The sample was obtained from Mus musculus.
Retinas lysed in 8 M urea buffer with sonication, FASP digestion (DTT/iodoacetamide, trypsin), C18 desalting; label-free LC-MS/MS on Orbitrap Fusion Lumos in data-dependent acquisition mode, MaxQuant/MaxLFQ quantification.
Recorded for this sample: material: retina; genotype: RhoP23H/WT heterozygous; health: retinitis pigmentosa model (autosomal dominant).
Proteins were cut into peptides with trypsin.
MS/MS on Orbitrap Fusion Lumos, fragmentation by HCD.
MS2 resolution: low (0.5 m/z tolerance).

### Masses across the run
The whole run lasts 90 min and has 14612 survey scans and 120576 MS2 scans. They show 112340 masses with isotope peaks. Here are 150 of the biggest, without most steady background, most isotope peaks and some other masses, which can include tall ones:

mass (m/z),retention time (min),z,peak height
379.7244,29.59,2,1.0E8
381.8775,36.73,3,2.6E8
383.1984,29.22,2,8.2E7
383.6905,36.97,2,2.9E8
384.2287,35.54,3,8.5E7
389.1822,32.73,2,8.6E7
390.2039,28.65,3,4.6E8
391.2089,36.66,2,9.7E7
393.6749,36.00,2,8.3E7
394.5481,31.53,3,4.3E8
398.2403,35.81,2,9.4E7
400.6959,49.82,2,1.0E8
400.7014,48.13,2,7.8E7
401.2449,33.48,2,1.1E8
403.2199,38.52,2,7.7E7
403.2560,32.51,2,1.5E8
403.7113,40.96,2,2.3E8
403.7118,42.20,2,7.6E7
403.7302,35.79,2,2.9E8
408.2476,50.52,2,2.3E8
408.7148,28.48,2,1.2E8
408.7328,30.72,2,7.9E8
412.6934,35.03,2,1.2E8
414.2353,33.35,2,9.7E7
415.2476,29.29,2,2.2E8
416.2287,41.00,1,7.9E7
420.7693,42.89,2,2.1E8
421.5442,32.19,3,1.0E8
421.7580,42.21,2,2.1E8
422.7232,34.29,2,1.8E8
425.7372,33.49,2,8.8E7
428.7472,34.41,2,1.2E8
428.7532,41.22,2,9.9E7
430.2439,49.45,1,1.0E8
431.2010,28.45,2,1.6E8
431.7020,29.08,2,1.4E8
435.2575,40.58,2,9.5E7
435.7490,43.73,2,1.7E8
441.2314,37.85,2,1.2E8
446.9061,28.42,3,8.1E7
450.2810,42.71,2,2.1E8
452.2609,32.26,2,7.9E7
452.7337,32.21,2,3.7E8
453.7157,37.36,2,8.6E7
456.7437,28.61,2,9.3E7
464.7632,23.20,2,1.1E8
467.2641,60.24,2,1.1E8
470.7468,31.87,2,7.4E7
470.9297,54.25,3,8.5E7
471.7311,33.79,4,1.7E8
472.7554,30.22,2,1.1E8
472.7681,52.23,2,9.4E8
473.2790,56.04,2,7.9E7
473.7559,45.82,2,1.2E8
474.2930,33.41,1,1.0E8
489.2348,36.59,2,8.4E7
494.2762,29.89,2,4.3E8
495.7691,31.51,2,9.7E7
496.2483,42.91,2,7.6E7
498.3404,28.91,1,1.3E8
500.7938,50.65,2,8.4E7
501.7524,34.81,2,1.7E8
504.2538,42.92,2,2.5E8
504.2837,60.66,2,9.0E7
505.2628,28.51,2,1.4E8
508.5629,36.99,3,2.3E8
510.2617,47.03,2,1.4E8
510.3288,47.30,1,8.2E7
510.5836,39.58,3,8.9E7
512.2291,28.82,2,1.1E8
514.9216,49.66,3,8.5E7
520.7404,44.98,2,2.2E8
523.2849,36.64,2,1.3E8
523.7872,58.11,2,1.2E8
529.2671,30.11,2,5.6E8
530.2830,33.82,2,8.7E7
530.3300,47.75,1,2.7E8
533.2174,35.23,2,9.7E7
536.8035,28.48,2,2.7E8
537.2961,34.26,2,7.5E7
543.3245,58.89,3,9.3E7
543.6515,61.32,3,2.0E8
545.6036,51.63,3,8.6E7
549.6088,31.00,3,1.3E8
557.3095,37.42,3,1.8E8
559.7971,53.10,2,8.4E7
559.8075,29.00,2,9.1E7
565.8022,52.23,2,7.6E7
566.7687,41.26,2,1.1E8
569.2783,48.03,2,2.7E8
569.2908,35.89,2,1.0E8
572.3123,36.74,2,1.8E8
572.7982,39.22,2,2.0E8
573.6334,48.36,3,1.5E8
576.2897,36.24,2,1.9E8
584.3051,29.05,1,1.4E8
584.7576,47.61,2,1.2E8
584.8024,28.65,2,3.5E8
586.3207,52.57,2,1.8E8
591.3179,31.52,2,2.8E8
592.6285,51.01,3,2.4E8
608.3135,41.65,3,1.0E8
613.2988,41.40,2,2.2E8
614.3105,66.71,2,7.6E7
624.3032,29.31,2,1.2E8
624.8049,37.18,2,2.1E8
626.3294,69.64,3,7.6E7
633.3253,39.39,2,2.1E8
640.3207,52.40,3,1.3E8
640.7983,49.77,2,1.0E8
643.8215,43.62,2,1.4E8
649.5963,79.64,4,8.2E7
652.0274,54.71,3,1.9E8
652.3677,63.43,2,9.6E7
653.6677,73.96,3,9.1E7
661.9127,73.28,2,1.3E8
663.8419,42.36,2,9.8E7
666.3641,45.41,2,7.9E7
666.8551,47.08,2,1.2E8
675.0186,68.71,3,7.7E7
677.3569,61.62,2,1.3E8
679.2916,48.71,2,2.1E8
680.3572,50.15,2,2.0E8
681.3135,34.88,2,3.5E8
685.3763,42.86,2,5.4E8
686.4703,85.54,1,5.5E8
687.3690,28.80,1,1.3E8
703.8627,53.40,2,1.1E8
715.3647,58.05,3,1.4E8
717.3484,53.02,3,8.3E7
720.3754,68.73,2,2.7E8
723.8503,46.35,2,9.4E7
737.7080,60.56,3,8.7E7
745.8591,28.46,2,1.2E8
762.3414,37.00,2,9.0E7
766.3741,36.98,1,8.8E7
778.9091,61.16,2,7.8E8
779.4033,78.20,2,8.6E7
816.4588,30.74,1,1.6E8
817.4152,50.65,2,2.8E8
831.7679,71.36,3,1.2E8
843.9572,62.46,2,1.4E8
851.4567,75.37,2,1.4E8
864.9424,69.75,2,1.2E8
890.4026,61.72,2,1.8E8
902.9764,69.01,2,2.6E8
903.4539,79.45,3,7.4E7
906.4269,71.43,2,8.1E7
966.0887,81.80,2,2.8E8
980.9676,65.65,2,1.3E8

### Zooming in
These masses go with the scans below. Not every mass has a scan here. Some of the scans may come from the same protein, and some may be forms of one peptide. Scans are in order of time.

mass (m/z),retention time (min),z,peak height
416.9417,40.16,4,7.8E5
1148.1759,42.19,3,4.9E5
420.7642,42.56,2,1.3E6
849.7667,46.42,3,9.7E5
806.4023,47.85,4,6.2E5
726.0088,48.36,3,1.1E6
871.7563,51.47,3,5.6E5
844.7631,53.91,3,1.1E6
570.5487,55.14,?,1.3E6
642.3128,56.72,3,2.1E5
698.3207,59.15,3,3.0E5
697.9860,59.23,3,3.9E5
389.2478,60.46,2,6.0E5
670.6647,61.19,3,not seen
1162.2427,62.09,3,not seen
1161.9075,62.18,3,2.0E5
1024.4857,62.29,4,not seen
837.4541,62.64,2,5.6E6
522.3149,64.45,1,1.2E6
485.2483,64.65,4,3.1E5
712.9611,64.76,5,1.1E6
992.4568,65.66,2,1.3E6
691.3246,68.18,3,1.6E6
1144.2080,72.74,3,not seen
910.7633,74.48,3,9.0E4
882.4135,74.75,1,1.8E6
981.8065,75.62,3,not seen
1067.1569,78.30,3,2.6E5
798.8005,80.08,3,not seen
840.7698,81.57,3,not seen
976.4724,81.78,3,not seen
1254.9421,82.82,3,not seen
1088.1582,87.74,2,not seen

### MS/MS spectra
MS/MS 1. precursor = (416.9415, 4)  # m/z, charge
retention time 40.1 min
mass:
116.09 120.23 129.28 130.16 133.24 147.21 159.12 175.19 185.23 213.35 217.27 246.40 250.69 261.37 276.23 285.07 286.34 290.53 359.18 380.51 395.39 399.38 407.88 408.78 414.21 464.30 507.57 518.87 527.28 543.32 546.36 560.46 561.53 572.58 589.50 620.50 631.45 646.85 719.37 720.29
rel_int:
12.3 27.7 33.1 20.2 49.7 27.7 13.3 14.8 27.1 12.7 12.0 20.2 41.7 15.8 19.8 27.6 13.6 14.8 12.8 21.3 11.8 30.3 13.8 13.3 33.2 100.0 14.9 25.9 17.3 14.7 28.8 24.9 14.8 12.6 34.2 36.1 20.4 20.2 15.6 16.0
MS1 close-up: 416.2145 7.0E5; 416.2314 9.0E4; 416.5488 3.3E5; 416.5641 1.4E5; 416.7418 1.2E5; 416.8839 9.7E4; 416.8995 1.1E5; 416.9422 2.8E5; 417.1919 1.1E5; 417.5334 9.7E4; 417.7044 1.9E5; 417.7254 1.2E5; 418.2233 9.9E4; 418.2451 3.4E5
Assignment: ELESSEEGGSAEERR
Match probability: 0.45
Close rivals: another sequence or form (0.55)
Protein: Protein Njmu-R1 (Q9CYI0), if the peptide is right
Matched peaks: 175.19: y1; 546.36: b5; 560.46: y10++; 589.50: y4

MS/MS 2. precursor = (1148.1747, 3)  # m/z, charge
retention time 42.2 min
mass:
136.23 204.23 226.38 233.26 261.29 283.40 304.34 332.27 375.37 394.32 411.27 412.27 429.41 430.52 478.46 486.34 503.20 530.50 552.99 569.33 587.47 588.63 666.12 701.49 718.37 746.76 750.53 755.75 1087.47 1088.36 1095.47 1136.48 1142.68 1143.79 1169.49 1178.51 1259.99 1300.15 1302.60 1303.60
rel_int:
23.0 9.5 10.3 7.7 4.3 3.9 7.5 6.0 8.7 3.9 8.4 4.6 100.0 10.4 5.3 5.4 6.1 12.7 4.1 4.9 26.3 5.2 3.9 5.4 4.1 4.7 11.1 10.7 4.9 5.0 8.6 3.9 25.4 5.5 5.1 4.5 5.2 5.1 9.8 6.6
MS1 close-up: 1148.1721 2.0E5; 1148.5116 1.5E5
Assignment: ASYSSGYQSHQGQQQPYNQSQYSSYGTPQGK picked at isotope +1
Match probability: 0.35
Close rivals: ASYSSGYQSHQGQQ(+0.98)QPYNQSQYSSYGTPQGK (0.10); ASYSSGYQSHQGQ(+0.98)QQPYNQSQYSSYGTPQGK (0.10); ASYSSGYQSHQ(+0.98)GQQQPYNQSQYSSYGTPQGK (0.10); another sequence or form (0.35)
Protein: Interleukin enhancer-binding factor 3 (Ilf3, Q9Z1X4), if the peptide is right
Matched peaks (first sequence): 136.23: immonium Y; 204.23: y2; 304.34: b3-H2O; 332.27: y3; 411.27: y4-H2O; 429.41: y4; 430.52: y4 13C; 478.46: b5-H2O; 530.50: y5; 587.47: y6; 588.63: y6 13C; 750.53: y7; 755.75: b14++; 1095.47: y19++ or y29+++; 1302.60: y12; 1303.60: y12 13C

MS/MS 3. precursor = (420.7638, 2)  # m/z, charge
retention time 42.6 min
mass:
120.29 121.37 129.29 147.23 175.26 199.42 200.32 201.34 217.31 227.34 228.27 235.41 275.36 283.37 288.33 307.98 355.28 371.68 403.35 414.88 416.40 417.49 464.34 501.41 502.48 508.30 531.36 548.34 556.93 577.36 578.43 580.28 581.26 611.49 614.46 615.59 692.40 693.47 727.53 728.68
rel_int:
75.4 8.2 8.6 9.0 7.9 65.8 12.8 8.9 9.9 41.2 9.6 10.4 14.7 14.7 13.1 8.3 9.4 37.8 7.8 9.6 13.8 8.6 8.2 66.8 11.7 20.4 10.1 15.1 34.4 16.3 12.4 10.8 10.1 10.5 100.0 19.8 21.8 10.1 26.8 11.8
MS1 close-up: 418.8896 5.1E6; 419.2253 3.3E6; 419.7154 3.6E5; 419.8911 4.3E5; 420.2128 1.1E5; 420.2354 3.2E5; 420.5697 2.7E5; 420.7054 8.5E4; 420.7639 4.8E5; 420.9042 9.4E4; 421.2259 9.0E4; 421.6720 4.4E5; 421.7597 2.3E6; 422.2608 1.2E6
Assignment: IILPEGAK
Match probability: 0.80
Close rivals: another sequence or form (0.20)
Protein: Dolichyl-diphosphooligosaccharide--protein glycosyltransferase subunit 1 (Rpn1, Q91YQ5), if the peptide is right
Matched peaks: 147.23: y1; 199.42: a2; 227.34: b2; 275.36: y3; 307.98: y6++; 501.41: y5; 502.48: y5 13C; 614.46: y6; 615.59: y6 13C; 727.53: y7; 728.68: y7 13C

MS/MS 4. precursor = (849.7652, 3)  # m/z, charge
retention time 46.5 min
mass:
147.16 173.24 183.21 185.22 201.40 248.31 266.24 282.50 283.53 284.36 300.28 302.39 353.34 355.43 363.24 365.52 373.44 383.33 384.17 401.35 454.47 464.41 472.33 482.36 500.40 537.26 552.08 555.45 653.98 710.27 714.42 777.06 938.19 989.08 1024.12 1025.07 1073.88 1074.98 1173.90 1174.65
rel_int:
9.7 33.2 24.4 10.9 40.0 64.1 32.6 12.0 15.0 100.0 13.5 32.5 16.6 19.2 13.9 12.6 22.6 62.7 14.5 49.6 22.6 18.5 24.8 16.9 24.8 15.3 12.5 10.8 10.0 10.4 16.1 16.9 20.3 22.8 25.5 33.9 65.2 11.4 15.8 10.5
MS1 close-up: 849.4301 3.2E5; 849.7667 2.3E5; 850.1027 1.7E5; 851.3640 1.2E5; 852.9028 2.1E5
Assignment: VTTVVATPGQGPDRPQEVSYTDTK picked at isotope +1
Match probability: 0.80
Close rivals: VTTVVATPGQ(+0.98)GPDRPQEVSYTDTK (0.05); VTTVVATPGQGPDRPQ(+0.98)EVSYTDTK (0.05)
Protein: Glycogen synthase kinase-3 beta (Gsk3b, Q9WV60)
Matched peaks (first sequence): 147.16: y1; 173.24: a2; 183.21: b2-H2O; 201.40: b2 or b4++; 248.31: y2; 284.36: b3-H2O; 302.39: b3; 363.24: y3; 383.33: b4-H2O; 384.17: b4-H2O 13C; 401.35: b4; 464.41: y4; 482.36: b5-H2O; 500.40: b5; 714.42: y6; 938.19: y17++; 1024.12: y19++; 1073.88: y20++; 1173.90: y22++

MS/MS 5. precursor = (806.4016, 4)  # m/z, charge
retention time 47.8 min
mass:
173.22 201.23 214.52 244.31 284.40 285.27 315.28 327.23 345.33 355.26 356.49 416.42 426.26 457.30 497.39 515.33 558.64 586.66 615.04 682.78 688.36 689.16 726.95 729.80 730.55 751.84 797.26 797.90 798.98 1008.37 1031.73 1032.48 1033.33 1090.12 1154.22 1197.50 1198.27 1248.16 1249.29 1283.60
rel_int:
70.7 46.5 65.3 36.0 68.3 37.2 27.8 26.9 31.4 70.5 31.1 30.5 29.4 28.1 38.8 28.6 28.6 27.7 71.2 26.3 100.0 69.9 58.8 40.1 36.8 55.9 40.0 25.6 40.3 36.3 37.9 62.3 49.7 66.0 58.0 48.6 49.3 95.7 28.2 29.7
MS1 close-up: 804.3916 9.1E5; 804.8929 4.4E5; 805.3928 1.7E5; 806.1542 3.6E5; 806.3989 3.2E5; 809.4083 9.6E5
Assignment: VTTAAAAAATSQDPEQHLTELREPASGTNQ(+0.98)R
Match probability: 0.30
Close rivals: VTTAAAAAATSQDPEQHLTELREPASGTN(+0.98)QR (0.30); VTTAAAAAATSQDPEQ(+0.98)HLTELREPASGTNQR (0.15); another sequence or form (0.25)
Localization is not certain.
Protein: COP9 signalosome complex subunit 7a (Cops7a, Q9CZ04), if the peptide is right
Matched peaks (first sequence): 173.22: a2; 201.23: b2; 416.42: y8++; 426.26: b5-H2O; 515.33: b6; 558.64: y10++; 682.78: y18-H2O+++; 798.98: y21+++; 1008.37: y29+++; 1032.48: y18++; 1090.12: y19++; 1154.22: y20++; 1197.50: y21++; 1248.16: y22++; 1283.60: y23++

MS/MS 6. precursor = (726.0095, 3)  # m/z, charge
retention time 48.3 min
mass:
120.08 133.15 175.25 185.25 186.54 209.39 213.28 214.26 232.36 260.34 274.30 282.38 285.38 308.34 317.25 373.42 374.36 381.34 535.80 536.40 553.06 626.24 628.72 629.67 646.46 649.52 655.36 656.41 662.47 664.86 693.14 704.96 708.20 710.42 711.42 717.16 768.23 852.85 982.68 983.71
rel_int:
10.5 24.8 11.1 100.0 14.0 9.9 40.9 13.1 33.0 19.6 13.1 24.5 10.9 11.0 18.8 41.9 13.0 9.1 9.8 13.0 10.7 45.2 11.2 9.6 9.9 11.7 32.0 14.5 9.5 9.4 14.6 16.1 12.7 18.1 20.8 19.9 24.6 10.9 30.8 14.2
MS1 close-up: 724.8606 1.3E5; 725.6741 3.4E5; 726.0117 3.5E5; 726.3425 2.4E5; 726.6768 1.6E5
Assignment: VIC(+57.02)VGLNYADHC(+57.02)QEQNVR picked at isotope +1
Match probability: 0.45
Close rivals: VIC(+57.02)VGLNYADHC(+57.02)QEQN(+0.98)VR (0.25); VIC(+57.02)VGLN(+0.98)YADHC(+57.02)QEQNVR (0.15); another sequence or form (0.15)
Protein: Oxaloacetate tautomerase Fahd2a, mitochondrial (Fahd2a, Q3TC72)
Matched peaks (first sequence): 175.25: y1; 185.25: a2; 213.28: b2; 274.30: y2; 373.42: b3; 374.36: b3 13C; 535.80: y8++; 628.72: y10++; 655.36: y16+++; 693.14: b12-H2O++ or y17+++; 710.42: y11++; 852.85: y14++

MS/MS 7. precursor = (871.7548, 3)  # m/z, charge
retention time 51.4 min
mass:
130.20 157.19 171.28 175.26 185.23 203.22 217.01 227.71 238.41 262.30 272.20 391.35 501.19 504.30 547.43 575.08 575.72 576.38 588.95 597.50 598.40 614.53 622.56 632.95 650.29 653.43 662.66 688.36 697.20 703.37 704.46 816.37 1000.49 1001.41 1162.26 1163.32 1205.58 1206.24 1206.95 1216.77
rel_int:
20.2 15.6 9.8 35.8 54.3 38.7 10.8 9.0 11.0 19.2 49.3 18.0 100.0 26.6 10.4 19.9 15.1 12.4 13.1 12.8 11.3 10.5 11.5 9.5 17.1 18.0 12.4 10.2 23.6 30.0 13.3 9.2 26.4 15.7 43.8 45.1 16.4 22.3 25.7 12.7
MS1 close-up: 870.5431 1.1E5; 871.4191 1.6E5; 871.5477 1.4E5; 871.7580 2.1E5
Assignment: TTSPATDAGHVQETSEPSLQALESR picked at isotope +1
Match probability: 0.90
Protein: Aminoacyl tRNA synthase complex-interacting multifunctional protein 2 (Aimp2, Q8R010)
Matched peaks: 157.19: y1-H2O; 175.26: y1; 185.23: b2-H2O; 203.22: b2; 262.30: y2; 272.20: b3-H2O; 391.35: y3; 501.19: y9++; 504.30: y4; 703.37: y6; 704.46: y6 13C; 816.37: y7; 1000.49: y9; 1001.41: y9 13C; 1162.26: y22++; 1205.58: y23++; 1216.77: y11

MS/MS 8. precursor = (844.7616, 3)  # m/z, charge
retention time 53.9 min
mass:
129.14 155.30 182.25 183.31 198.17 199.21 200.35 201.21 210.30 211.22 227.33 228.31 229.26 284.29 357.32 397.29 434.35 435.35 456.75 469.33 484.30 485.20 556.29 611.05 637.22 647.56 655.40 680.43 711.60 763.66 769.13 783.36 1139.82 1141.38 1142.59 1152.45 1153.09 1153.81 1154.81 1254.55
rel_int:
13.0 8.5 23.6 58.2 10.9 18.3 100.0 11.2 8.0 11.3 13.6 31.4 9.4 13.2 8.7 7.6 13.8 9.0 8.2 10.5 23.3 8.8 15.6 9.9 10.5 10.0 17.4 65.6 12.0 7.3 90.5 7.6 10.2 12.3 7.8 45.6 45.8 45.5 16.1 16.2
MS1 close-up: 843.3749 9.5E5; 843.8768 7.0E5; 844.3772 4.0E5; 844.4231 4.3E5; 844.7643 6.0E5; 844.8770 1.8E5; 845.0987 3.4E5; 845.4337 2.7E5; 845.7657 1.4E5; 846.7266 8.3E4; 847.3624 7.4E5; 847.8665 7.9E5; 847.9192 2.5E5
Assignment: QVPEGGSQVQEVLEDQKPVSYSK picked at isotope +1
Match probability: 0.85
Close rivals: another sequence or form (0.15)
Protein: NADH:ubiquinone oxidoreductase core subunit V3 (Ndufv3, Q3U422)
Matched peaks: 129.14: y1-H2O; 199.21: y3++; 200.35: a2; 210.30: b2-H2O; 211.22: b2-NH3; 228.31: b2; 397.29: y3; 484.30: y4; 485.20: y4 13C; 611.05: b12-H2O++; 637.22: b7-H2O; 647.56: y11++; 655.40: b7; 680.43: y6; 769.13: y21+++; 783.36: b8; 1139.82: b11; 1152.45: y21++

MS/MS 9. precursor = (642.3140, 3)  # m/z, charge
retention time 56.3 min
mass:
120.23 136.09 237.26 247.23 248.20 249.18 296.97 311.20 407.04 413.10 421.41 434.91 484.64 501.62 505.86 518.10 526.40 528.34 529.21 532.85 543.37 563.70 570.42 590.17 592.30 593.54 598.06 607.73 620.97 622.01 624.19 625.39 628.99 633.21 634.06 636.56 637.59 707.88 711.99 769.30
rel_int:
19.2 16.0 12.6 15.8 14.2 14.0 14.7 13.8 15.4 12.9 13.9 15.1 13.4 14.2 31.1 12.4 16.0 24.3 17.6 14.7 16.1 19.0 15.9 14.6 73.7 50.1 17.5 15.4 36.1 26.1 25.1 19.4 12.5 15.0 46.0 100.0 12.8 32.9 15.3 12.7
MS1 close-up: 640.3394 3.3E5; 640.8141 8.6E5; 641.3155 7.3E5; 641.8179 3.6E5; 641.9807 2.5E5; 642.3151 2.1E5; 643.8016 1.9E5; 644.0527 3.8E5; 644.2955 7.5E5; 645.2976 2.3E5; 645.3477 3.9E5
Assignment: none found

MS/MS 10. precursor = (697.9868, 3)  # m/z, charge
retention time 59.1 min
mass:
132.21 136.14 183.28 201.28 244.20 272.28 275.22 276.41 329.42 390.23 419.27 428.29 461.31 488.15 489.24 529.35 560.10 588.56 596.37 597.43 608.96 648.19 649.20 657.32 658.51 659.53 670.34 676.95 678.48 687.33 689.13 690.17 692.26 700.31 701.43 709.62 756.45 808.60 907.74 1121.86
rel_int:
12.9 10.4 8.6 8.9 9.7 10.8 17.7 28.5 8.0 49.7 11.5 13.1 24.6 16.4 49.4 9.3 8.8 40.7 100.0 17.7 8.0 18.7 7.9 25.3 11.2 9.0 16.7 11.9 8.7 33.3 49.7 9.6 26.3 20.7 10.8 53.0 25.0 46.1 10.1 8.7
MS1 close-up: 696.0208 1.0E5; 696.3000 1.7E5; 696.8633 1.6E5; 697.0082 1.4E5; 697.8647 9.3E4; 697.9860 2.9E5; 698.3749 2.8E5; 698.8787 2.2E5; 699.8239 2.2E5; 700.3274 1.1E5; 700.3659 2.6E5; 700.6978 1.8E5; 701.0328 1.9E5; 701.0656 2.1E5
Assignment: HFIMQVVC(+57.02)EATQC(+57.02)PDTR
Match probability: 0.99
Protein: Importin subunit beta-1 (Kpnb1, P70168)
Matched peaks: 276.41: y2; 329.42: b5++; 428.29: b7++; 488.15: y4; 529.35: b4; 648.19: y5; 649.20: y5 13C; 657.32: b5; 658.51: b5 13C; 692.26: prec-H2O+++; 756.45: b6

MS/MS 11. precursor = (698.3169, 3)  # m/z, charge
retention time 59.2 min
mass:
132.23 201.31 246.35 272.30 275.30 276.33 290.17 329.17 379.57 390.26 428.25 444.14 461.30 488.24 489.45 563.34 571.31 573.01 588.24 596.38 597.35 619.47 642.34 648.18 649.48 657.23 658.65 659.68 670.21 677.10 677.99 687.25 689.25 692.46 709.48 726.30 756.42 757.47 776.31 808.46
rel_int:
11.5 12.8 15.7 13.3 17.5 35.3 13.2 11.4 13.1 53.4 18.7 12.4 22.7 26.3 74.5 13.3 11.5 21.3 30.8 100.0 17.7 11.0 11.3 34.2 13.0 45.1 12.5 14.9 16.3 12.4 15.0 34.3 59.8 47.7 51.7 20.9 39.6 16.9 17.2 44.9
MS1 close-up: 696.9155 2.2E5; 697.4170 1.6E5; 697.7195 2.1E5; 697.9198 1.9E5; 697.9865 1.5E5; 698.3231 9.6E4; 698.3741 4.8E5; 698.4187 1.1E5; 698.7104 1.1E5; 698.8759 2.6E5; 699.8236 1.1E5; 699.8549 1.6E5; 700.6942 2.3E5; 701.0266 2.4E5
Assignment: HFIMQVVC(+57.02)EATQC(+57.02)PDTR picked at isotope +1
Match probability: 0.85
Close rivals: another sequence or form (0.15)
Protein: Importin subunit beta-1 (Kpnb1, P70168)
Matched peaks: 276.33: y2; 329.17: b5++; 428.25: b7++; 488.24: y4; 573.01: b9++; 619.47: y10++; 648.18: y5; 657.23: b5; 756.42: b6; 757.47: b6 13C; 776.31: y6

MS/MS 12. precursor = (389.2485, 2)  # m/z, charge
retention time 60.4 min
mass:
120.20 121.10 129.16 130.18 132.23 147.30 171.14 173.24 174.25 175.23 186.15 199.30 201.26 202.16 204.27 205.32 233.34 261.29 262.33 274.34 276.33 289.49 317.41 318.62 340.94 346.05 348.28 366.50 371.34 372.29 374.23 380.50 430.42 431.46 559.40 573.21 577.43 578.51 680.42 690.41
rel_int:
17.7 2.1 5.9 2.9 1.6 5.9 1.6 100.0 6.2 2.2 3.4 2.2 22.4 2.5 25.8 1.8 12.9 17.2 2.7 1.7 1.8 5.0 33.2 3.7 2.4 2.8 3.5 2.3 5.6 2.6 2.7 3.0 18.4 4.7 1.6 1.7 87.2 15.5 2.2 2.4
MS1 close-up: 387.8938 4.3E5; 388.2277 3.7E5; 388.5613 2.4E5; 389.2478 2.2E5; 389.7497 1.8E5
Assignment: SLFLLGK
Match probability: 0.99
Protein: BBSome complex member BBS4 (Bbs4, Q8C1Z7)
Matched peaks: 120.20: immonium F; 129.16: y1-H2O; 147.30: y1; 173.24: a2; 186.15: y2-H2O; 201.26: b2; 204.27: y2; 289.49: y5++; 317.41: y3; 348.28: b3; 380.50: prec-H2O++; 430.42: y4; 431.46: y4 13C; 577.43: y5; 578.51: y5 13C

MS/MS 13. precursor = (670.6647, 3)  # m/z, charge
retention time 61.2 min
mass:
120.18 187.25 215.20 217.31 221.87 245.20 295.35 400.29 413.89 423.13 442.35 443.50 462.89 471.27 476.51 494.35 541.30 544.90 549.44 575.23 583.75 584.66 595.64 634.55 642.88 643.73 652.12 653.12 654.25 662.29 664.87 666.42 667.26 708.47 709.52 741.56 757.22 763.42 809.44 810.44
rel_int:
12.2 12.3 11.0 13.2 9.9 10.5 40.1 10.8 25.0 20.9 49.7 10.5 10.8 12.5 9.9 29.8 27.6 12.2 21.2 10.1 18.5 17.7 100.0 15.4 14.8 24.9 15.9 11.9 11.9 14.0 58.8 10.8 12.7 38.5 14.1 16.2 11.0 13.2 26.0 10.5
Assignment: VHYENNSPFLTITSMTR
Match probability: 0.99
Protein: Dolichyl-diphosphooligosaccharide--protein glycosyltransferase subunit 1 (Rpn1, Q91YQ5)
Matched peaks: 120.18: immonium F; 400.29: b3; 471.27: b8++; 494.35: y4; 544.90: b9++; 595.64: y5; 652.12: b11++; 664.87: prec-H2O+++; 708.47: y6; 709.52: y6 13C; 741.56: y13++; 757.22: b6; 809.44: y7; 810.44: y7 13C

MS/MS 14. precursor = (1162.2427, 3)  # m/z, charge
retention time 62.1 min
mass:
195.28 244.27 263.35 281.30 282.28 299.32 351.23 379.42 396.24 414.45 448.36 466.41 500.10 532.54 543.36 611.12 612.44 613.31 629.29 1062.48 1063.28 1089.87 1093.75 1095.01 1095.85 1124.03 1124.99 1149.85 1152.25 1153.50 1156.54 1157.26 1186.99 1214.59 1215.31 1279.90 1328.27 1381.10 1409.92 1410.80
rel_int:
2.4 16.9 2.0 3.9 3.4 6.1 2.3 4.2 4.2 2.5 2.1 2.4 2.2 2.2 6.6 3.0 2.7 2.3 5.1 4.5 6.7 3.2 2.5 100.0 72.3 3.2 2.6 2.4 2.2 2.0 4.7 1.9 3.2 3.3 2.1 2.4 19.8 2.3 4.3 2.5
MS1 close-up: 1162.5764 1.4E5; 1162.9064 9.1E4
Assignment: NSPPPSSYPSVEN(+0.98)TGGAVAGPHPGGSLLPTDEGLPK
Match probability: 0.50
Close rivals: NSPPPSSYPSVENTGGAVAGPHPGGSLLPTDEGLPK picked at isotope +1 (0.25); another sequence or form (0.25)
Either deamidation, or the instrument picked a heavier isotope.
Protein: NADH:ubiquinone oxidoreductase core subunit V3 (Ndufv3, Q3U422), if the peptide is right
Matched peaks (first sequence): 244.27: y2; 281.30: b3-H2O; 299.32: b3; 396.24: b4; 414.45: y4; 543.36: y5; 1095.01: y34+++; 1279.90: y27++; 1328.27: y28++; 1409.92: y29++

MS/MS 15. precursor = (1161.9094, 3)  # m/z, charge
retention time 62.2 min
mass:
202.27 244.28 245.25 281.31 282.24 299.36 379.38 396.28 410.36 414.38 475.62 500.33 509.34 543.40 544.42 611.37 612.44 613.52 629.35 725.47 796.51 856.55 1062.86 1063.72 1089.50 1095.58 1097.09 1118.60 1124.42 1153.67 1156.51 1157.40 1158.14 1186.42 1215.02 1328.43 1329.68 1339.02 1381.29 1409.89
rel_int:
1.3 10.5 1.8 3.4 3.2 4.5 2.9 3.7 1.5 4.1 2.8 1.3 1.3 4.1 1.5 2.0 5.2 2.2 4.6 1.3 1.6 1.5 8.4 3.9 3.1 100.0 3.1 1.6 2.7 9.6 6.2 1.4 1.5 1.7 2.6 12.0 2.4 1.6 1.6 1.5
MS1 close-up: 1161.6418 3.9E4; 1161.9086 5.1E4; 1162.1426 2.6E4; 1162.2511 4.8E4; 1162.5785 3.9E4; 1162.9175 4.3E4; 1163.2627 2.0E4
Assignment: NSPPPSSYPSVENTGGAVAGPHPGGSLLPTDEGLPK
Match probability: 0.90
Protein: NADH:ubiquinone oxidoreductase core subunit V3 (Ndufv3, Q3U422)
Matched peaks: 244.28: y2; 281.31: b3-H2O; 299.36: b3; 379.38: b4-NH3; 396.28: b4; 414.38: y4; 543.40: y5; 544.42: y5 13C; 856.55: y8; 1062.86: y33+++; 1095.58: b11-H2O

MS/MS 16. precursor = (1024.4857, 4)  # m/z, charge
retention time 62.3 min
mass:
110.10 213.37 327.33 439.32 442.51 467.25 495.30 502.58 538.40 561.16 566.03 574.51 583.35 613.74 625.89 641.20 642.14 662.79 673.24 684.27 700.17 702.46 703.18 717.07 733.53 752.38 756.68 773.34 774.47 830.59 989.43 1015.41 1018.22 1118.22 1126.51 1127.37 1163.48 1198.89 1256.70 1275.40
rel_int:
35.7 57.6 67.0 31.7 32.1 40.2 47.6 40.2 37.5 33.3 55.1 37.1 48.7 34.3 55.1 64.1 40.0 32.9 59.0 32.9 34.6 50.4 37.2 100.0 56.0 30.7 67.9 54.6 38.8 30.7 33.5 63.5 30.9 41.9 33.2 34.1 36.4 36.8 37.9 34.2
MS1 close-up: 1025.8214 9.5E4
Assignment: LVLGTHTSDEQNHLVIASVQ(+0.98)LPNDDAQFDASHYDSEK
Match probability: 0.20
Close rivals: LVLGTHTSDEQNHLVIASVQLPNDDAQFDASHYDSEK picked at isotope +1 (0.20); LVLGTHTSDEQNHLVIASVQLPN(+0.98)DDAQFDASHYDSEK (0.15); LVLGTHTSDEQNHLVIASVQLPNDDAQ(+0.98)FDASHYDSEK (0.10); another sequence or form (0.35)
Protein: Histone-binding protein RBBP4 (Rbbp4, Q60972), if the peptide is right
Matched peaks (first sequence): 110.10: immonium H; 213.37: b2; 641.20: y5; 717.07: b13++; 756.68: y20+++; 1198.89: y10

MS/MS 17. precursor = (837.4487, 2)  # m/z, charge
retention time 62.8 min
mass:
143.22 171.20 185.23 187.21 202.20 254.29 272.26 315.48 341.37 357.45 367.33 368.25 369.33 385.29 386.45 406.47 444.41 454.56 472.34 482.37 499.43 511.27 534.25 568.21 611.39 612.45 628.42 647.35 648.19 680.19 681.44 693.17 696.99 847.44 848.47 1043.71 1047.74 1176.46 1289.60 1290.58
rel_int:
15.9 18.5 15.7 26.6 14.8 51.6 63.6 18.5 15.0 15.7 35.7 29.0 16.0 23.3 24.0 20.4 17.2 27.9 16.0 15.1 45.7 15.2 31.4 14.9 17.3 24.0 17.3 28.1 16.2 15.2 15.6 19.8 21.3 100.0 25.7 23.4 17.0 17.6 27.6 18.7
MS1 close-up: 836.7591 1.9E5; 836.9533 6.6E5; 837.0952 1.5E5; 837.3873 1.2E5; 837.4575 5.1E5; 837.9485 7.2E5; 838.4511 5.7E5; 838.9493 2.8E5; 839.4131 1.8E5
Assignment: AVTISGTPDAIIQC(+57.02)VK picked at isotope +1
Match probability: 0.80
Close rivals: another sequence or form (0.20)
Protein: Poly(rC)-binding protein 3 (Pcbp3, P57722), if the peptide is right
Matched peaks: 143.22: a2; 171.20: b2; 254.29: b3-H2O; 272.26: b3; 357.45: a4; 367.33: b4-H2O; 385.29: b4; 406.47: y3; 444.41: a5; 472.34: b5; 511.27: b6-H2O; 534.25: y4; 612.45: b7-H2O; 647.35: y5; 1043.71: y9

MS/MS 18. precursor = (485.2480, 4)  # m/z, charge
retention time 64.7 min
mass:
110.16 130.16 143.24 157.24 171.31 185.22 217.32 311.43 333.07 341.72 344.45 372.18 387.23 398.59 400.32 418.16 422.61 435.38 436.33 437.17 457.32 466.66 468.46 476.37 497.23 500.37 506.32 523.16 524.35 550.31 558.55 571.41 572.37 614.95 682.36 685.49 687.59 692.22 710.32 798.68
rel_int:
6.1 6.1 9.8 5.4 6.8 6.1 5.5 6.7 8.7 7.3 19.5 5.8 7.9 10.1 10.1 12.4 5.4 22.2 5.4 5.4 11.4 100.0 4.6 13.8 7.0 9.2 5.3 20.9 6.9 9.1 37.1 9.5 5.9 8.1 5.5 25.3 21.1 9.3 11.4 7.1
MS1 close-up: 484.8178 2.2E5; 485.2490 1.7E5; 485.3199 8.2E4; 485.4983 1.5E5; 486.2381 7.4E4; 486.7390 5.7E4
Assignment: ELHGSWLALPFHDPYR
Match probability: 0.99
Protein: Nucleoredoxin-like protein 2 (Nxnl2, Q9D531)
Matched peaks: 110.16: immonium H; 157.24: y1-H2O; 344.45: y5++; 435.38: y3; 436.33: y3 13C; 466.66: y7++ or y11-H2O+++; 506.32: b5-H2O; 523.16: y8++; 550.31: y4; 558.55: y9++; 614.95: y10++; 687.59: y5; 710.32: b6

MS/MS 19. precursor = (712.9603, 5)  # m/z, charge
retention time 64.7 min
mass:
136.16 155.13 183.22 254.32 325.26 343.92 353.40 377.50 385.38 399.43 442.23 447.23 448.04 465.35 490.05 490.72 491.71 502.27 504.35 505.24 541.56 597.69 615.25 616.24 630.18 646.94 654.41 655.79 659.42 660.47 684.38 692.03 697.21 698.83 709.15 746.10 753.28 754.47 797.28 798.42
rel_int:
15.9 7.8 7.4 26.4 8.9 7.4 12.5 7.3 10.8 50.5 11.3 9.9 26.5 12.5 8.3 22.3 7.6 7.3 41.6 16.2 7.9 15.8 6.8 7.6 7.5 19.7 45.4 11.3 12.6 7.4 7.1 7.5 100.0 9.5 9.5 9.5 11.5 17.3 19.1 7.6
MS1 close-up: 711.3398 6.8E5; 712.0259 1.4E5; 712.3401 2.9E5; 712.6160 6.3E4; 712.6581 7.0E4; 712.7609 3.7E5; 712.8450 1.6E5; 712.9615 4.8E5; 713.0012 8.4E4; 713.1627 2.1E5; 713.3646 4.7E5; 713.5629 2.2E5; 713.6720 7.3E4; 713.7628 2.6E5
Assignment: RPHDYQPLPGMSENPSVYVPGVVSTVVPDSAHK picked at isotope +1
Match probability: 0.80
Close rivals: RPHDYQPLPGMSEN(+0.98)PSVYVPGVVSTVVPDSAHK (0.05); another sequence or form (0.15)
Either deamidation, or the instrument picked a heavier isotope.
Protein: Splicing factor U2AF 65 kDa subunit (U2af2, P26369)
Matched peaks (first sequence): 136.16: immonium Y; 377.50: y7++; 399.43: b6++; 442.23: y4; 448.04: b7++; 504.35: b8++; 646.94: b11++ or y19+++; 654.41: y6; 697.21: y14++; 709.15: prec-H2O^5; 753.28: y7; 797.28: b6; 798.42: b6 13C

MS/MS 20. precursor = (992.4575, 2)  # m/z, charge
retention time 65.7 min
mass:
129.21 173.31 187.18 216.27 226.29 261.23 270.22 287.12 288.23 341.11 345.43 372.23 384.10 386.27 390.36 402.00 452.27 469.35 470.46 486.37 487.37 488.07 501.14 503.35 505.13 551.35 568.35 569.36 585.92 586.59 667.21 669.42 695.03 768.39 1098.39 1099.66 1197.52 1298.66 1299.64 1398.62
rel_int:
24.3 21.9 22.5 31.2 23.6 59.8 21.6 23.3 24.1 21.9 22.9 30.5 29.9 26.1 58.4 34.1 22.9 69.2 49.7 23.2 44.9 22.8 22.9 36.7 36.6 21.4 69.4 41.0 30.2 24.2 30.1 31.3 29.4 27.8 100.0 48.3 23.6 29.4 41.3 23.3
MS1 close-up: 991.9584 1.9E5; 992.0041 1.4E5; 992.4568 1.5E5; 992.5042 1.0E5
Assignment: ENSKQVESKSN(+0.98)EHDHSK
Match probability: 0.30
Close rivals: another sequence or form (0.70)
Protein: Peptidyl-prolyl cis-trans isomerase G (Ppig, A2AR02), if the peptide is right
Matched peaks: 129.21: y1-H2O; 216.27: a2; 226.29: b2-H2O; 486.37: y4; 669.42: b6-NH3; 1298.66: y11

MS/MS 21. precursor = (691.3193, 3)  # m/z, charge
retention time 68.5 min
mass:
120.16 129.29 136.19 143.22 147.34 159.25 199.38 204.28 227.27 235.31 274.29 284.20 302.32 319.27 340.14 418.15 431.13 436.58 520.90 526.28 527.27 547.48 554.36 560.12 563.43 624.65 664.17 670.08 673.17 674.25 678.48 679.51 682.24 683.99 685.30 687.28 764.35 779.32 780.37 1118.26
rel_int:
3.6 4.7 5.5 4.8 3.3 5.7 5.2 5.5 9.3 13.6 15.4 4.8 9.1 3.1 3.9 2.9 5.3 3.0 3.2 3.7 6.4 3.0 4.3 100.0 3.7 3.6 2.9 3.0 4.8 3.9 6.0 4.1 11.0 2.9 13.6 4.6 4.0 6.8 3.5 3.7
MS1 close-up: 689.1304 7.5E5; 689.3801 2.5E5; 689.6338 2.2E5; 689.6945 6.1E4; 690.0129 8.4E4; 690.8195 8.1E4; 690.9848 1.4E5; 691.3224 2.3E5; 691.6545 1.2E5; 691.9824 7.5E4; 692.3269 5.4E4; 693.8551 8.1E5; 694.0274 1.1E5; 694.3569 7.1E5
Assignment: DWEIC(+57.02)HNLGVC(+57.02)YTYLK picked at isotope +1
Match probability: 0.85
Close rivals: another sequence or form (0.15)
Protein: BBSome complex member BBS4 (Bbs4, Q8C1Z7)
Matched peaks: 136.19: immonium Y; 159.25: immonium W; 274.29: a2; 284.20: b2-H2O; 302.32: b2; 431.13: b3; 563.43: b9++; 685.30: prec-H2O+++; 687.28: y5; 764.35: y12++

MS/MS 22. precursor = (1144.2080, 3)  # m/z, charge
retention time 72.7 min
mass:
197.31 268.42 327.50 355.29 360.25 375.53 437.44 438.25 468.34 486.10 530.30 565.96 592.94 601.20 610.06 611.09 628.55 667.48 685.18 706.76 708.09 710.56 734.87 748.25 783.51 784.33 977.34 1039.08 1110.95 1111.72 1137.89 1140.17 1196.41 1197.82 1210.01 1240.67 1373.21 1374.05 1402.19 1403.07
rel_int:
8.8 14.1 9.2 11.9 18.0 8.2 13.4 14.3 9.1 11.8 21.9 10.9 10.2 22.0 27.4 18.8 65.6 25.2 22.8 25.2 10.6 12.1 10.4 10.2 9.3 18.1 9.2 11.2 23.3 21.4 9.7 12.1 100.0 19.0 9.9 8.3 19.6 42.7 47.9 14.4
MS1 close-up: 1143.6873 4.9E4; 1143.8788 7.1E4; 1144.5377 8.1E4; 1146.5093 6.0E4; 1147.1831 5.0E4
Assignment: no reliable match

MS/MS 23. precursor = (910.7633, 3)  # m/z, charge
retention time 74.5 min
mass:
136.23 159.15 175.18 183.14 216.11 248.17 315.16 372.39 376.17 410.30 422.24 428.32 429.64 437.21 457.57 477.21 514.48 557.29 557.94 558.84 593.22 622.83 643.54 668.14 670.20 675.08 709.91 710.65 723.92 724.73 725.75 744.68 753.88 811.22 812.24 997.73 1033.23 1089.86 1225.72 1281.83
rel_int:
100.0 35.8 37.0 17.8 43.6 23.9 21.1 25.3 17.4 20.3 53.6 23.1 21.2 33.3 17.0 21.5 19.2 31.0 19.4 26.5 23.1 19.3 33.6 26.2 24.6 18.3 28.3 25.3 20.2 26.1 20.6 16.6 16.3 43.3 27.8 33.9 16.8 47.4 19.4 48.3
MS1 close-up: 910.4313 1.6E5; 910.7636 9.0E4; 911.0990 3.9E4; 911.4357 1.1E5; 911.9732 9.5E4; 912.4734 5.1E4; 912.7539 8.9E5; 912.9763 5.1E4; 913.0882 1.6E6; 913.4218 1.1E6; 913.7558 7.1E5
Assignment: SQVGYHQVGVETYGGGIWSTWFDR picked at isotope +1
Match probability: 0.60
Close rivals: SQVGYHQ(+0.98)VGVETYGGGIWSTWFDR (0.25); another sequence or form (0.15)
Either deamidation, or the instrument picked a heavier isotope.
Protein: Aspartyl aminopeptidase (Dnpep, Q9Z2W0)
Matched peaks (first sequence): 136.23: immonium Y; 159.15: immonium W; 175.18: y1; 216.11: b2; 315.16: b3; 372.39: b4; 437.21: y3; 593.22: b11++; 643.54: b12++; 724.73: b13++ or y5; 744.68: b14-H2O++; 997.73: y7; 1281.83: y11

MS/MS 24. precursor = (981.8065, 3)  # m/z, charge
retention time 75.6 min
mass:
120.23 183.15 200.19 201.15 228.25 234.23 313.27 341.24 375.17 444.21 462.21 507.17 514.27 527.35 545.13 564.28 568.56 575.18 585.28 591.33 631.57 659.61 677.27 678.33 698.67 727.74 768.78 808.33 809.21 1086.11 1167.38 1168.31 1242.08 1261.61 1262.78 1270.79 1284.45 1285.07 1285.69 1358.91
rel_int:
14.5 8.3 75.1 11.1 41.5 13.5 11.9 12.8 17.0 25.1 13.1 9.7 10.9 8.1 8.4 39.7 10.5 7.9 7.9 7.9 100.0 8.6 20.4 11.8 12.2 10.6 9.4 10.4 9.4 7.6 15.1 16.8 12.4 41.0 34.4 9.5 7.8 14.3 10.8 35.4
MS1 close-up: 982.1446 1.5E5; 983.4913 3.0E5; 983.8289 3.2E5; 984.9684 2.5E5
Assignment: NIFSFYLNRDPEGQPGGELMLGGTDSK picked at isotope +1
Match probability: 0.80
Close rivals: NIFSFYLNRDPEGQ(+0.98)PGGELMLGGTDSK (0.05); another sequence or form (0.15)
Either deamidation, or the instrument picked a heavier isotope.
Protein: Cathepsin D (Ctsd, P18242)
Matched peaks (first sequence): 120.23: immonium F; 200.19: a2; 228.25: b2; 234.23: y2; 375.17: b3; 444.21: b4-H2O; 462.21: b4; 507.17: y5; 564.28: y6; 591.33: b5-H2O; 631.57: y13++; 677.27: y7; 678.33: y7 13C; 808.33: y8; 1086.11: y21++; 1167.38: y22++; 1261.61: y13; 1262.78: y13 13C; 1285.07: y24++

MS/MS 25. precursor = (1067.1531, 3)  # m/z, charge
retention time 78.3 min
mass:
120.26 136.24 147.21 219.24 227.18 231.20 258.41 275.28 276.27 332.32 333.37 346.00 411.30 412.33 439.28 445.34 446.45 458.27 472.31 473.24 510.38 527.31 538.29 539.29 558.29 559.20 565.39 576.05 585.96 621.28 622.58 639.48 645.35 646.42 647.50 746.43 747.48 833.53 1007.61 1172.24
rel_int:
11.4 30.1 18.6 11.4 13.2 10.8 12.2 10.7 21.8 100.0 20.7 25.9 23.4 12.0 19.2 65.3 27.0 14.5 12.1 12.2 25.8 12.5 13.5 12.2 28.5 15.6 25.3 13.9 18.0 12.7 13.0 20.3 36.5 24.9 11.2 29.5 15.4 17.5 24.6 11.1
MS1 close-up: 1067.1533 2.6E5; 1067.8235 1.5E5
Assignment: FAGYVTSIAATELEDDDDDYSSSTSLLGQK picked at isotope +1
Match probability: 0.85
Close rivals: another sequence or form (0.15)
Protein: Splicing factor 3B subunit 1 (Sf3b1, Q99NB9)
Matched peaks: 120.26: immonium F; 136.24: immonium Y; 147.21: y1; 219.24: b2; 275.28: y2; 276.27: b3; 332.32: y3; 439.28: b4; 445.34: y4; 446.45: y4 13C; 510.38: a5; 538.29: b5; 558.29: y5; 585.96: y11++; 621.28: b6-H2O; 639.48: b6; 645.35: y6; 746.43: y7; 747.48: y7 13C; 833.53: y8; 1007.61: y10

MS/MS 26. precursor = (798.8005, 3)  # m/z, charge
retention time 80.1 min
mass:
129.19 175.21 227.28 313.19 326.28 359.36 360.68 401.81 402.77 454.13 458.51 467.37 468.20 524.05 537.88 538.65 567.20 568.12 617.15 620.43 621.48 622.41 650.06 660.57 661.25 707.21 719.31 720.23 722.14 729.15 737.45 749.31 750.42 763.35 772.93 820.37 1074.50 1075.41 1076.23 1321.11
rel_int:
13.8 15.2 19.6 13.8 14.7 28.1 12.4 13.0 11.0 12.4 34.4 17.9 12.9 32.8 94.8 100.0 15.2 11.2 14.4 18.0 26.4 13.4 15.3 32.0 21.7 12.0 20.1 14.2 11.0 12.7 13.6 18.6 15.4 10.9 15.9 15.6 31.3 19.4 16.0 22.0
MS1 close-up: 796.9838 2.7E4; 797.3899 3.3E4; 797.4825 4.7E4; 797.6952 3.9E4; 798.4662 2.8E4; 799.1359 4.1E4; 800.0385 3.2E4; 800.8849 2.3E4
Assignment: KLAPPLVTLLSGEPEVQYVALR picked at isotope +1
Match probability: 0.90
Protein: AP-2 complex subunit beta (Ap2b1, Q9DBG3)
Matched peaks: 175.21: y1; 313.19: b3; 359.36: y3; 360.68: b7++; 458.51: y4; 467.37: b9++; 524.05: b10++; 537.88: y9++; 567.20: b11++; 620.43: b6; 621.48: y5; 622.41: y5 13C; 660.57: b13++; 719.31: b7; 722.14: y13-H2O++; 749.31: y6; 820.37: b8; 1074.50: y9; 1075.41: y9 13C

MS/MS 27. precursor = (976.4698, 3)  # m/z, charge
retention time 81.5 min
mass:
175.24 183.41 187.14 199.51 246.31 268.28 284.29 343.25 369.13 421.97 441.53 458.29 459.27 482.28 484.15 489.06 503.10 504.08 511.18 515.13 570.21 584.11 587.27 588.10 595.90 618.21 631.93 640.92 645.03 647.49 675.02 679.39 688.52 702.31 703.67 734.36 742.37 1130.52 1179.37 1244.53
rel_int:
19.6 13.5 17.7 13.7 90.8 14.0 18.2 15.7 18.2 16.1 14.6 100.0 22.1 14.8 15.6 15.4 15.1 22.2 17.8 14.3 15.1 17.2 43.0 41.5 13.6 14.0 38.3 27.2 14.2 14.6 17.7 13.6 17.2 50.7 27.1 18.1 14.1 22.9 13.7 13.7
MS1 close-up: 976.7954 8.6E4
Assignment: YPNKYESIIATLC(+57.02)ENLDSLDEPDAR picked at isotope +1
Match probability: 0.90
Protein: AP-2 complex subunit beta (Ap2b1, Q9DBG3)
Matched peaks: 175.24: y1; 246.31: y2; 458.29: y4; 459.27: y4 13C; 570.21: y5-NH3; 587.27: y5; 640.92: b11++; 688.52: b12-H2O++; 702.31: y6; 1130.52: y10; 1244.53: y11

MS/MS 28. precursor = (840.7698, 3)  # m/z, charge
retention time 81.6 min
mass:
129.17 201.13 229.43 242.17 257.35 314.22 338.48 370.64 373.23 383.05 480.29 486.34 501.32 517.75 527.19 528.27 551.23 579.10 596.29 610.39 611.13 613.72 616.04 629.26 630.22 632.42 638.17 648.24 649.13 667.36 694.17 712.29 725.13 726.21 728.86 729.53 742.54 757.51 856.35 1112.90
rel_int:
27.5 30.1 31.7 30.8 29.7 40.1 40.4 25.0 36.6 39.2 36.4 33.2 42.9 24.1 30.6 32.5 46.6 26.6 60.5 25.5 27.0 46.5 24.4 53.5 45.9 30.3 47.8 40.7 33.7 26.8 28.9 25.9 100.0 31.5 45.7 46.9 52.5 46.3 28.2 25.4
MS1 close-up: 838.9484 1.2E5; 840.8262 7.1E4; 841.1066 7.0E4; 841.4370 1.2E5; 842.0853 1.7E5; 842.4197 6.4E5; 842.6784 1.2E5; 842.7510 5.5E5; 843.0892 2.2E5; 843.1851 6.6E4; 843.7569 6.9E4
Assignment: SATLQQPLGSIQALGQAMSSAAAYR
Match probability: 0.99
Protein: BBSome complex member BBS4 (Bbs4, Q8C1Z7)
Matched peaks: 373.23: b4; 480.29: y4; 501.32: b5; 528.27: y10++; 551.23: y5; 611.13: b6-H2O; 613.72: y12++; 629.26: b6; 638.17: y6; 648.24: b13++; 725.13: y7; 726.21: y7 13C; 856.35: y8

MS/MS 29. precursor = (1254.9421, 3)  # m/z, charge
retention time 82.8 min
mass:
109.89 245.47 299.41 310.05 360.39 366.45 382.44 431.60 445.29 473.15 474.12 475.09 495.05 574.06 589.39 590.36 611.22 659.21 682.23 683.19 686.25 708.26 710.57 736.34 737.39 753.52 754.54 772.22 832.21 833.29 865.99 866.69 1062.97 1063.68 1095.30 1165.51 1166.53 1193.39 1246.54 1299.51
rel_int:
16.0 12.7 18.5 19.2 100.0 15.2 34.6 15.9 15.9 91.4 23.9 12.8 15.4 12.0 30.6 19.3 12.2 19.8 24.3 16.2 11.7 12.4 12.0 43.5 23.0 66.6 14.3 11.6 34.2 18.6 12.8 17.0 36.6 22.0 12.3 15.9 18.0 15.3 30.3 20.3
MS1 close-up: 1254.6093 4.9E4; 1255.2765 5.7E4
Assignment: HLDSSAAAIIDAPM(+15.99)DIPGLNLSQQEYYPYVYYK picked at isotope +1
Match probability: 0.70
Close rivals: HLDSSAAAIIDAPM(+15.99)DIPGLN(+0.98)LSQQEYYPYVYYK (0.05); another sequence or form (0.25)
Either deamidation, or the instrument picked a heavier isotope.
Protein: V-type proton ATPase subunit C 1 (Atp6v1c1, Q9Z1G3), if the peptide is right
Matched peaks (first sequence): 109.89: immonium H; 310.05: y2; 473.15: y3; 474.12: y3 13C; 611.22: b6; 682.23: b7; 708.26: y10++; 753.52: b8; 754.54: b8 13C; 772.22: y11++; 832.21: y6; 833.29: y6 13C; 1062.97: y17++; 1165.51: b12; 1299.51: y21++

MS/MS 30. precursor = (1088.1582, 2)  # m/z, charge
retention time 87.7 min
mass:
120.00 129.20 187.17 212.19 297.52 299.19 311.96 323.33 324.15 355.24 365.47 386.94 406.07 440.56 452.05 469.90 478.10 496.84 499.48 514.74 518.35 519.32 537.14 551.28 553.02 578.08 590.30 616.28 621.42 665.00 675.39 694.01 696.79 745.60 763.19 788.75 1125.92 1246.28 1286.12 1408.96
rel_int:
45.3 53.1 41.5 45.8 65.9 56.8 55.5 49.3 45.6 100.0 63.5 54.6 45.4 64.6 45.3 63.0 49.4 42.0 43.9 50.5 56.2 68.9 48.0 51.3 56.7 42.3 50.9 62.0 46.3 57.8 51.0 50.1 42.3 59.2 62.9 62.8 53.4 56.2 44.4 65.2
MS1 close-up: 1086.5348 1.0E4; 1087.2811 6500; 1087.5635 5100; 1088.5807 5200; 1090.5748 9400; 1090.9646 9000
Assignment: no peptide assigned

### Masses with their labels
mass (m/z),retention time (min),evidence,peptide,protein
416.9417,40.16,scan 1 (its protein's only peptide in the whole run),ELESSEEGGSAEERR (only a guess),"Protein Njmu-R1 (Q9CYI0), if the peptide is right (rests on one peptide)"
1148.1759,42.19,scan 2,ASYSSGYQSHQGQQQPYNQSQYSSYGTPQGK picked at isotope +1 (only a guess),"Ilf3, if the peptide is right"
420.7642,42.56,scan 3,IILPEGAK (uncertain),"Rpn1, if the peptide is right"
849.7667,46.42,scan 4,VTTVVATPGQGPDRPQEVSYTDTK picked at isotope +1 (modification uncertain),Gsk3b
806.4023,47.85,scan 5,VTTAAAAAATSQDPEQHLTELREPASGTNQ(+0.98)R (only a guess),"Cops7a, if the peptide is right"
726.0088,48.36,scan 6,VIC(+57.02)VGLNYADHC(+57.02)QEQNVR picked at isotope +1 (modification uncertain),Fahd2a
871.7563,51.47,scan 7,TTSPATDAGHVQETSEPSLQALESR picked at isotope +1,Aimp2
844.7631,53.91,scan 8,QVPEGGSQVQEVLEDQKPVSYSK picked at isotope +1,Ndufv3
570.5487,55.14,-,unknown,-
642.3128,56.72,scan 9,unknown,-
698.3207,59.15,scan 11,HFIMQVVC(+57.02)EATQC(+57.02)PDTR picked at isotope +1,Kpnb1
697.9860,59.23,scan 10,HFIMQVVC(+57.02)EATQC(+57.02)PDTR,Kpnb1
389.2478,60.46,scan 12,SLFLLGK,Bbs4
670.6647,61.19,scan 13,VHYENNSPFLTITSMTR,Rpn1
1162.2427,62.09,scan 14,NSPPPSSYPSVEN(+0.98)TGGAVAGPHPGGSLLPTDEGLPK (only a guess),"Ndufv3, if the peptide is right"
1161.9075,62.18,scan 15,NSPPPSSYPSVENTGGAVAGPHPGGSLLPTDEGLPK,Ndufv3
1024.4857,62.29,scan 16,LVLGTHTSDEQNHLVIASVQ(+0.98)LPNDDAQFDASHYDSEK (only a guess),"Rbbp4, if the peptide is right"
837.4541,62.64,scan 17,AVTISGTPDAIIQC(+57.02)VK picked at isotope +1 (uncertain),"Pcbp3, if the peptide is right"
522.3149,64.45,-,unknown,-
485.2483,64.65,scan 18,ELHGSWLALPFHDPYR,Nxnl2
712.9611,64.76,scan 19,RPHDYQPLPGMSENPSVYVPGVVSTVVPDSAHK picked at isotope +1 (uncertain),U2af2
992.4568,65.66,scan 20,ENSKQVESKSN(+0.98)EHDHSK (only a guess),"Ppig, if the peptide is right"
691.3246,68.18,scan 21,DWEIC(+57.02)HNLGVC(+57.02)YTYLK picked at isotope +1,Bbs4
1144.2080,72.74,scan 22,unknown,-
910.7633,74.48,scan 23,SQVGYHQVGVETYGGGIWSTWFDR picked at isotope +1 (uncertain),Dnpep
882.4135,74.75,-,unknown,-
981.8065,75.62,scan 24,NIFSFYLNRDPEGQPGGELMLGGTDSK picked at isotope +1 (uncertain),Ctsd
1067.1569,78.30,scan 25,FAGYVTSIAATELEDDDDDYSSSTSLLGQK picked at isotope +1,Sf3b1
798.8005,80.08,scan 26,KLAPPLVTLLSGEPEVQYVALR picked at isotope +1,Ap2b1
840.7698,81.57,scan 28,SATLQQPLGSIQALGQAMSSAAAYR,Bbs4
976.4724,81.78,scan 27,YPNKYESIIATLC(+57.02)ENLDSLDEPDAR picked at isotope +1,Ap2b1
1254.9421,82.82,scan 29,HLDSSAAAIIDAPM(+15.99)DIPGLNLSQQEYYPYVYYK picked at isotope +1 (uncertain),"Atp6v1c1, if the peptide is right"
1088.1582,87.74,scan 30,unknown,-

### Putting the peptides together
- Scans 8 and 15: 2 peptides of NADH:ubiquinone oxidoreductase core subunit V3 (Ndufv3, Q3U422). These scans cover residues 79-114 and 355-377 of its 468 residues. Scan 14 may belong here too.
- Scans 12, 21 and 28: 3 peptides of BBSome complex member BBS4 (Bbs4, Q8C1Z7). These scans cover residues 110-116, 134-149 and 455-479 of its 520 residues.
- Scans 26 and 27: 2 peptides of AP-2 complex subunit beta (Ap2b1, Q9DBG3). These scans cover residues 283-304 and 421-445 of its 937 residues.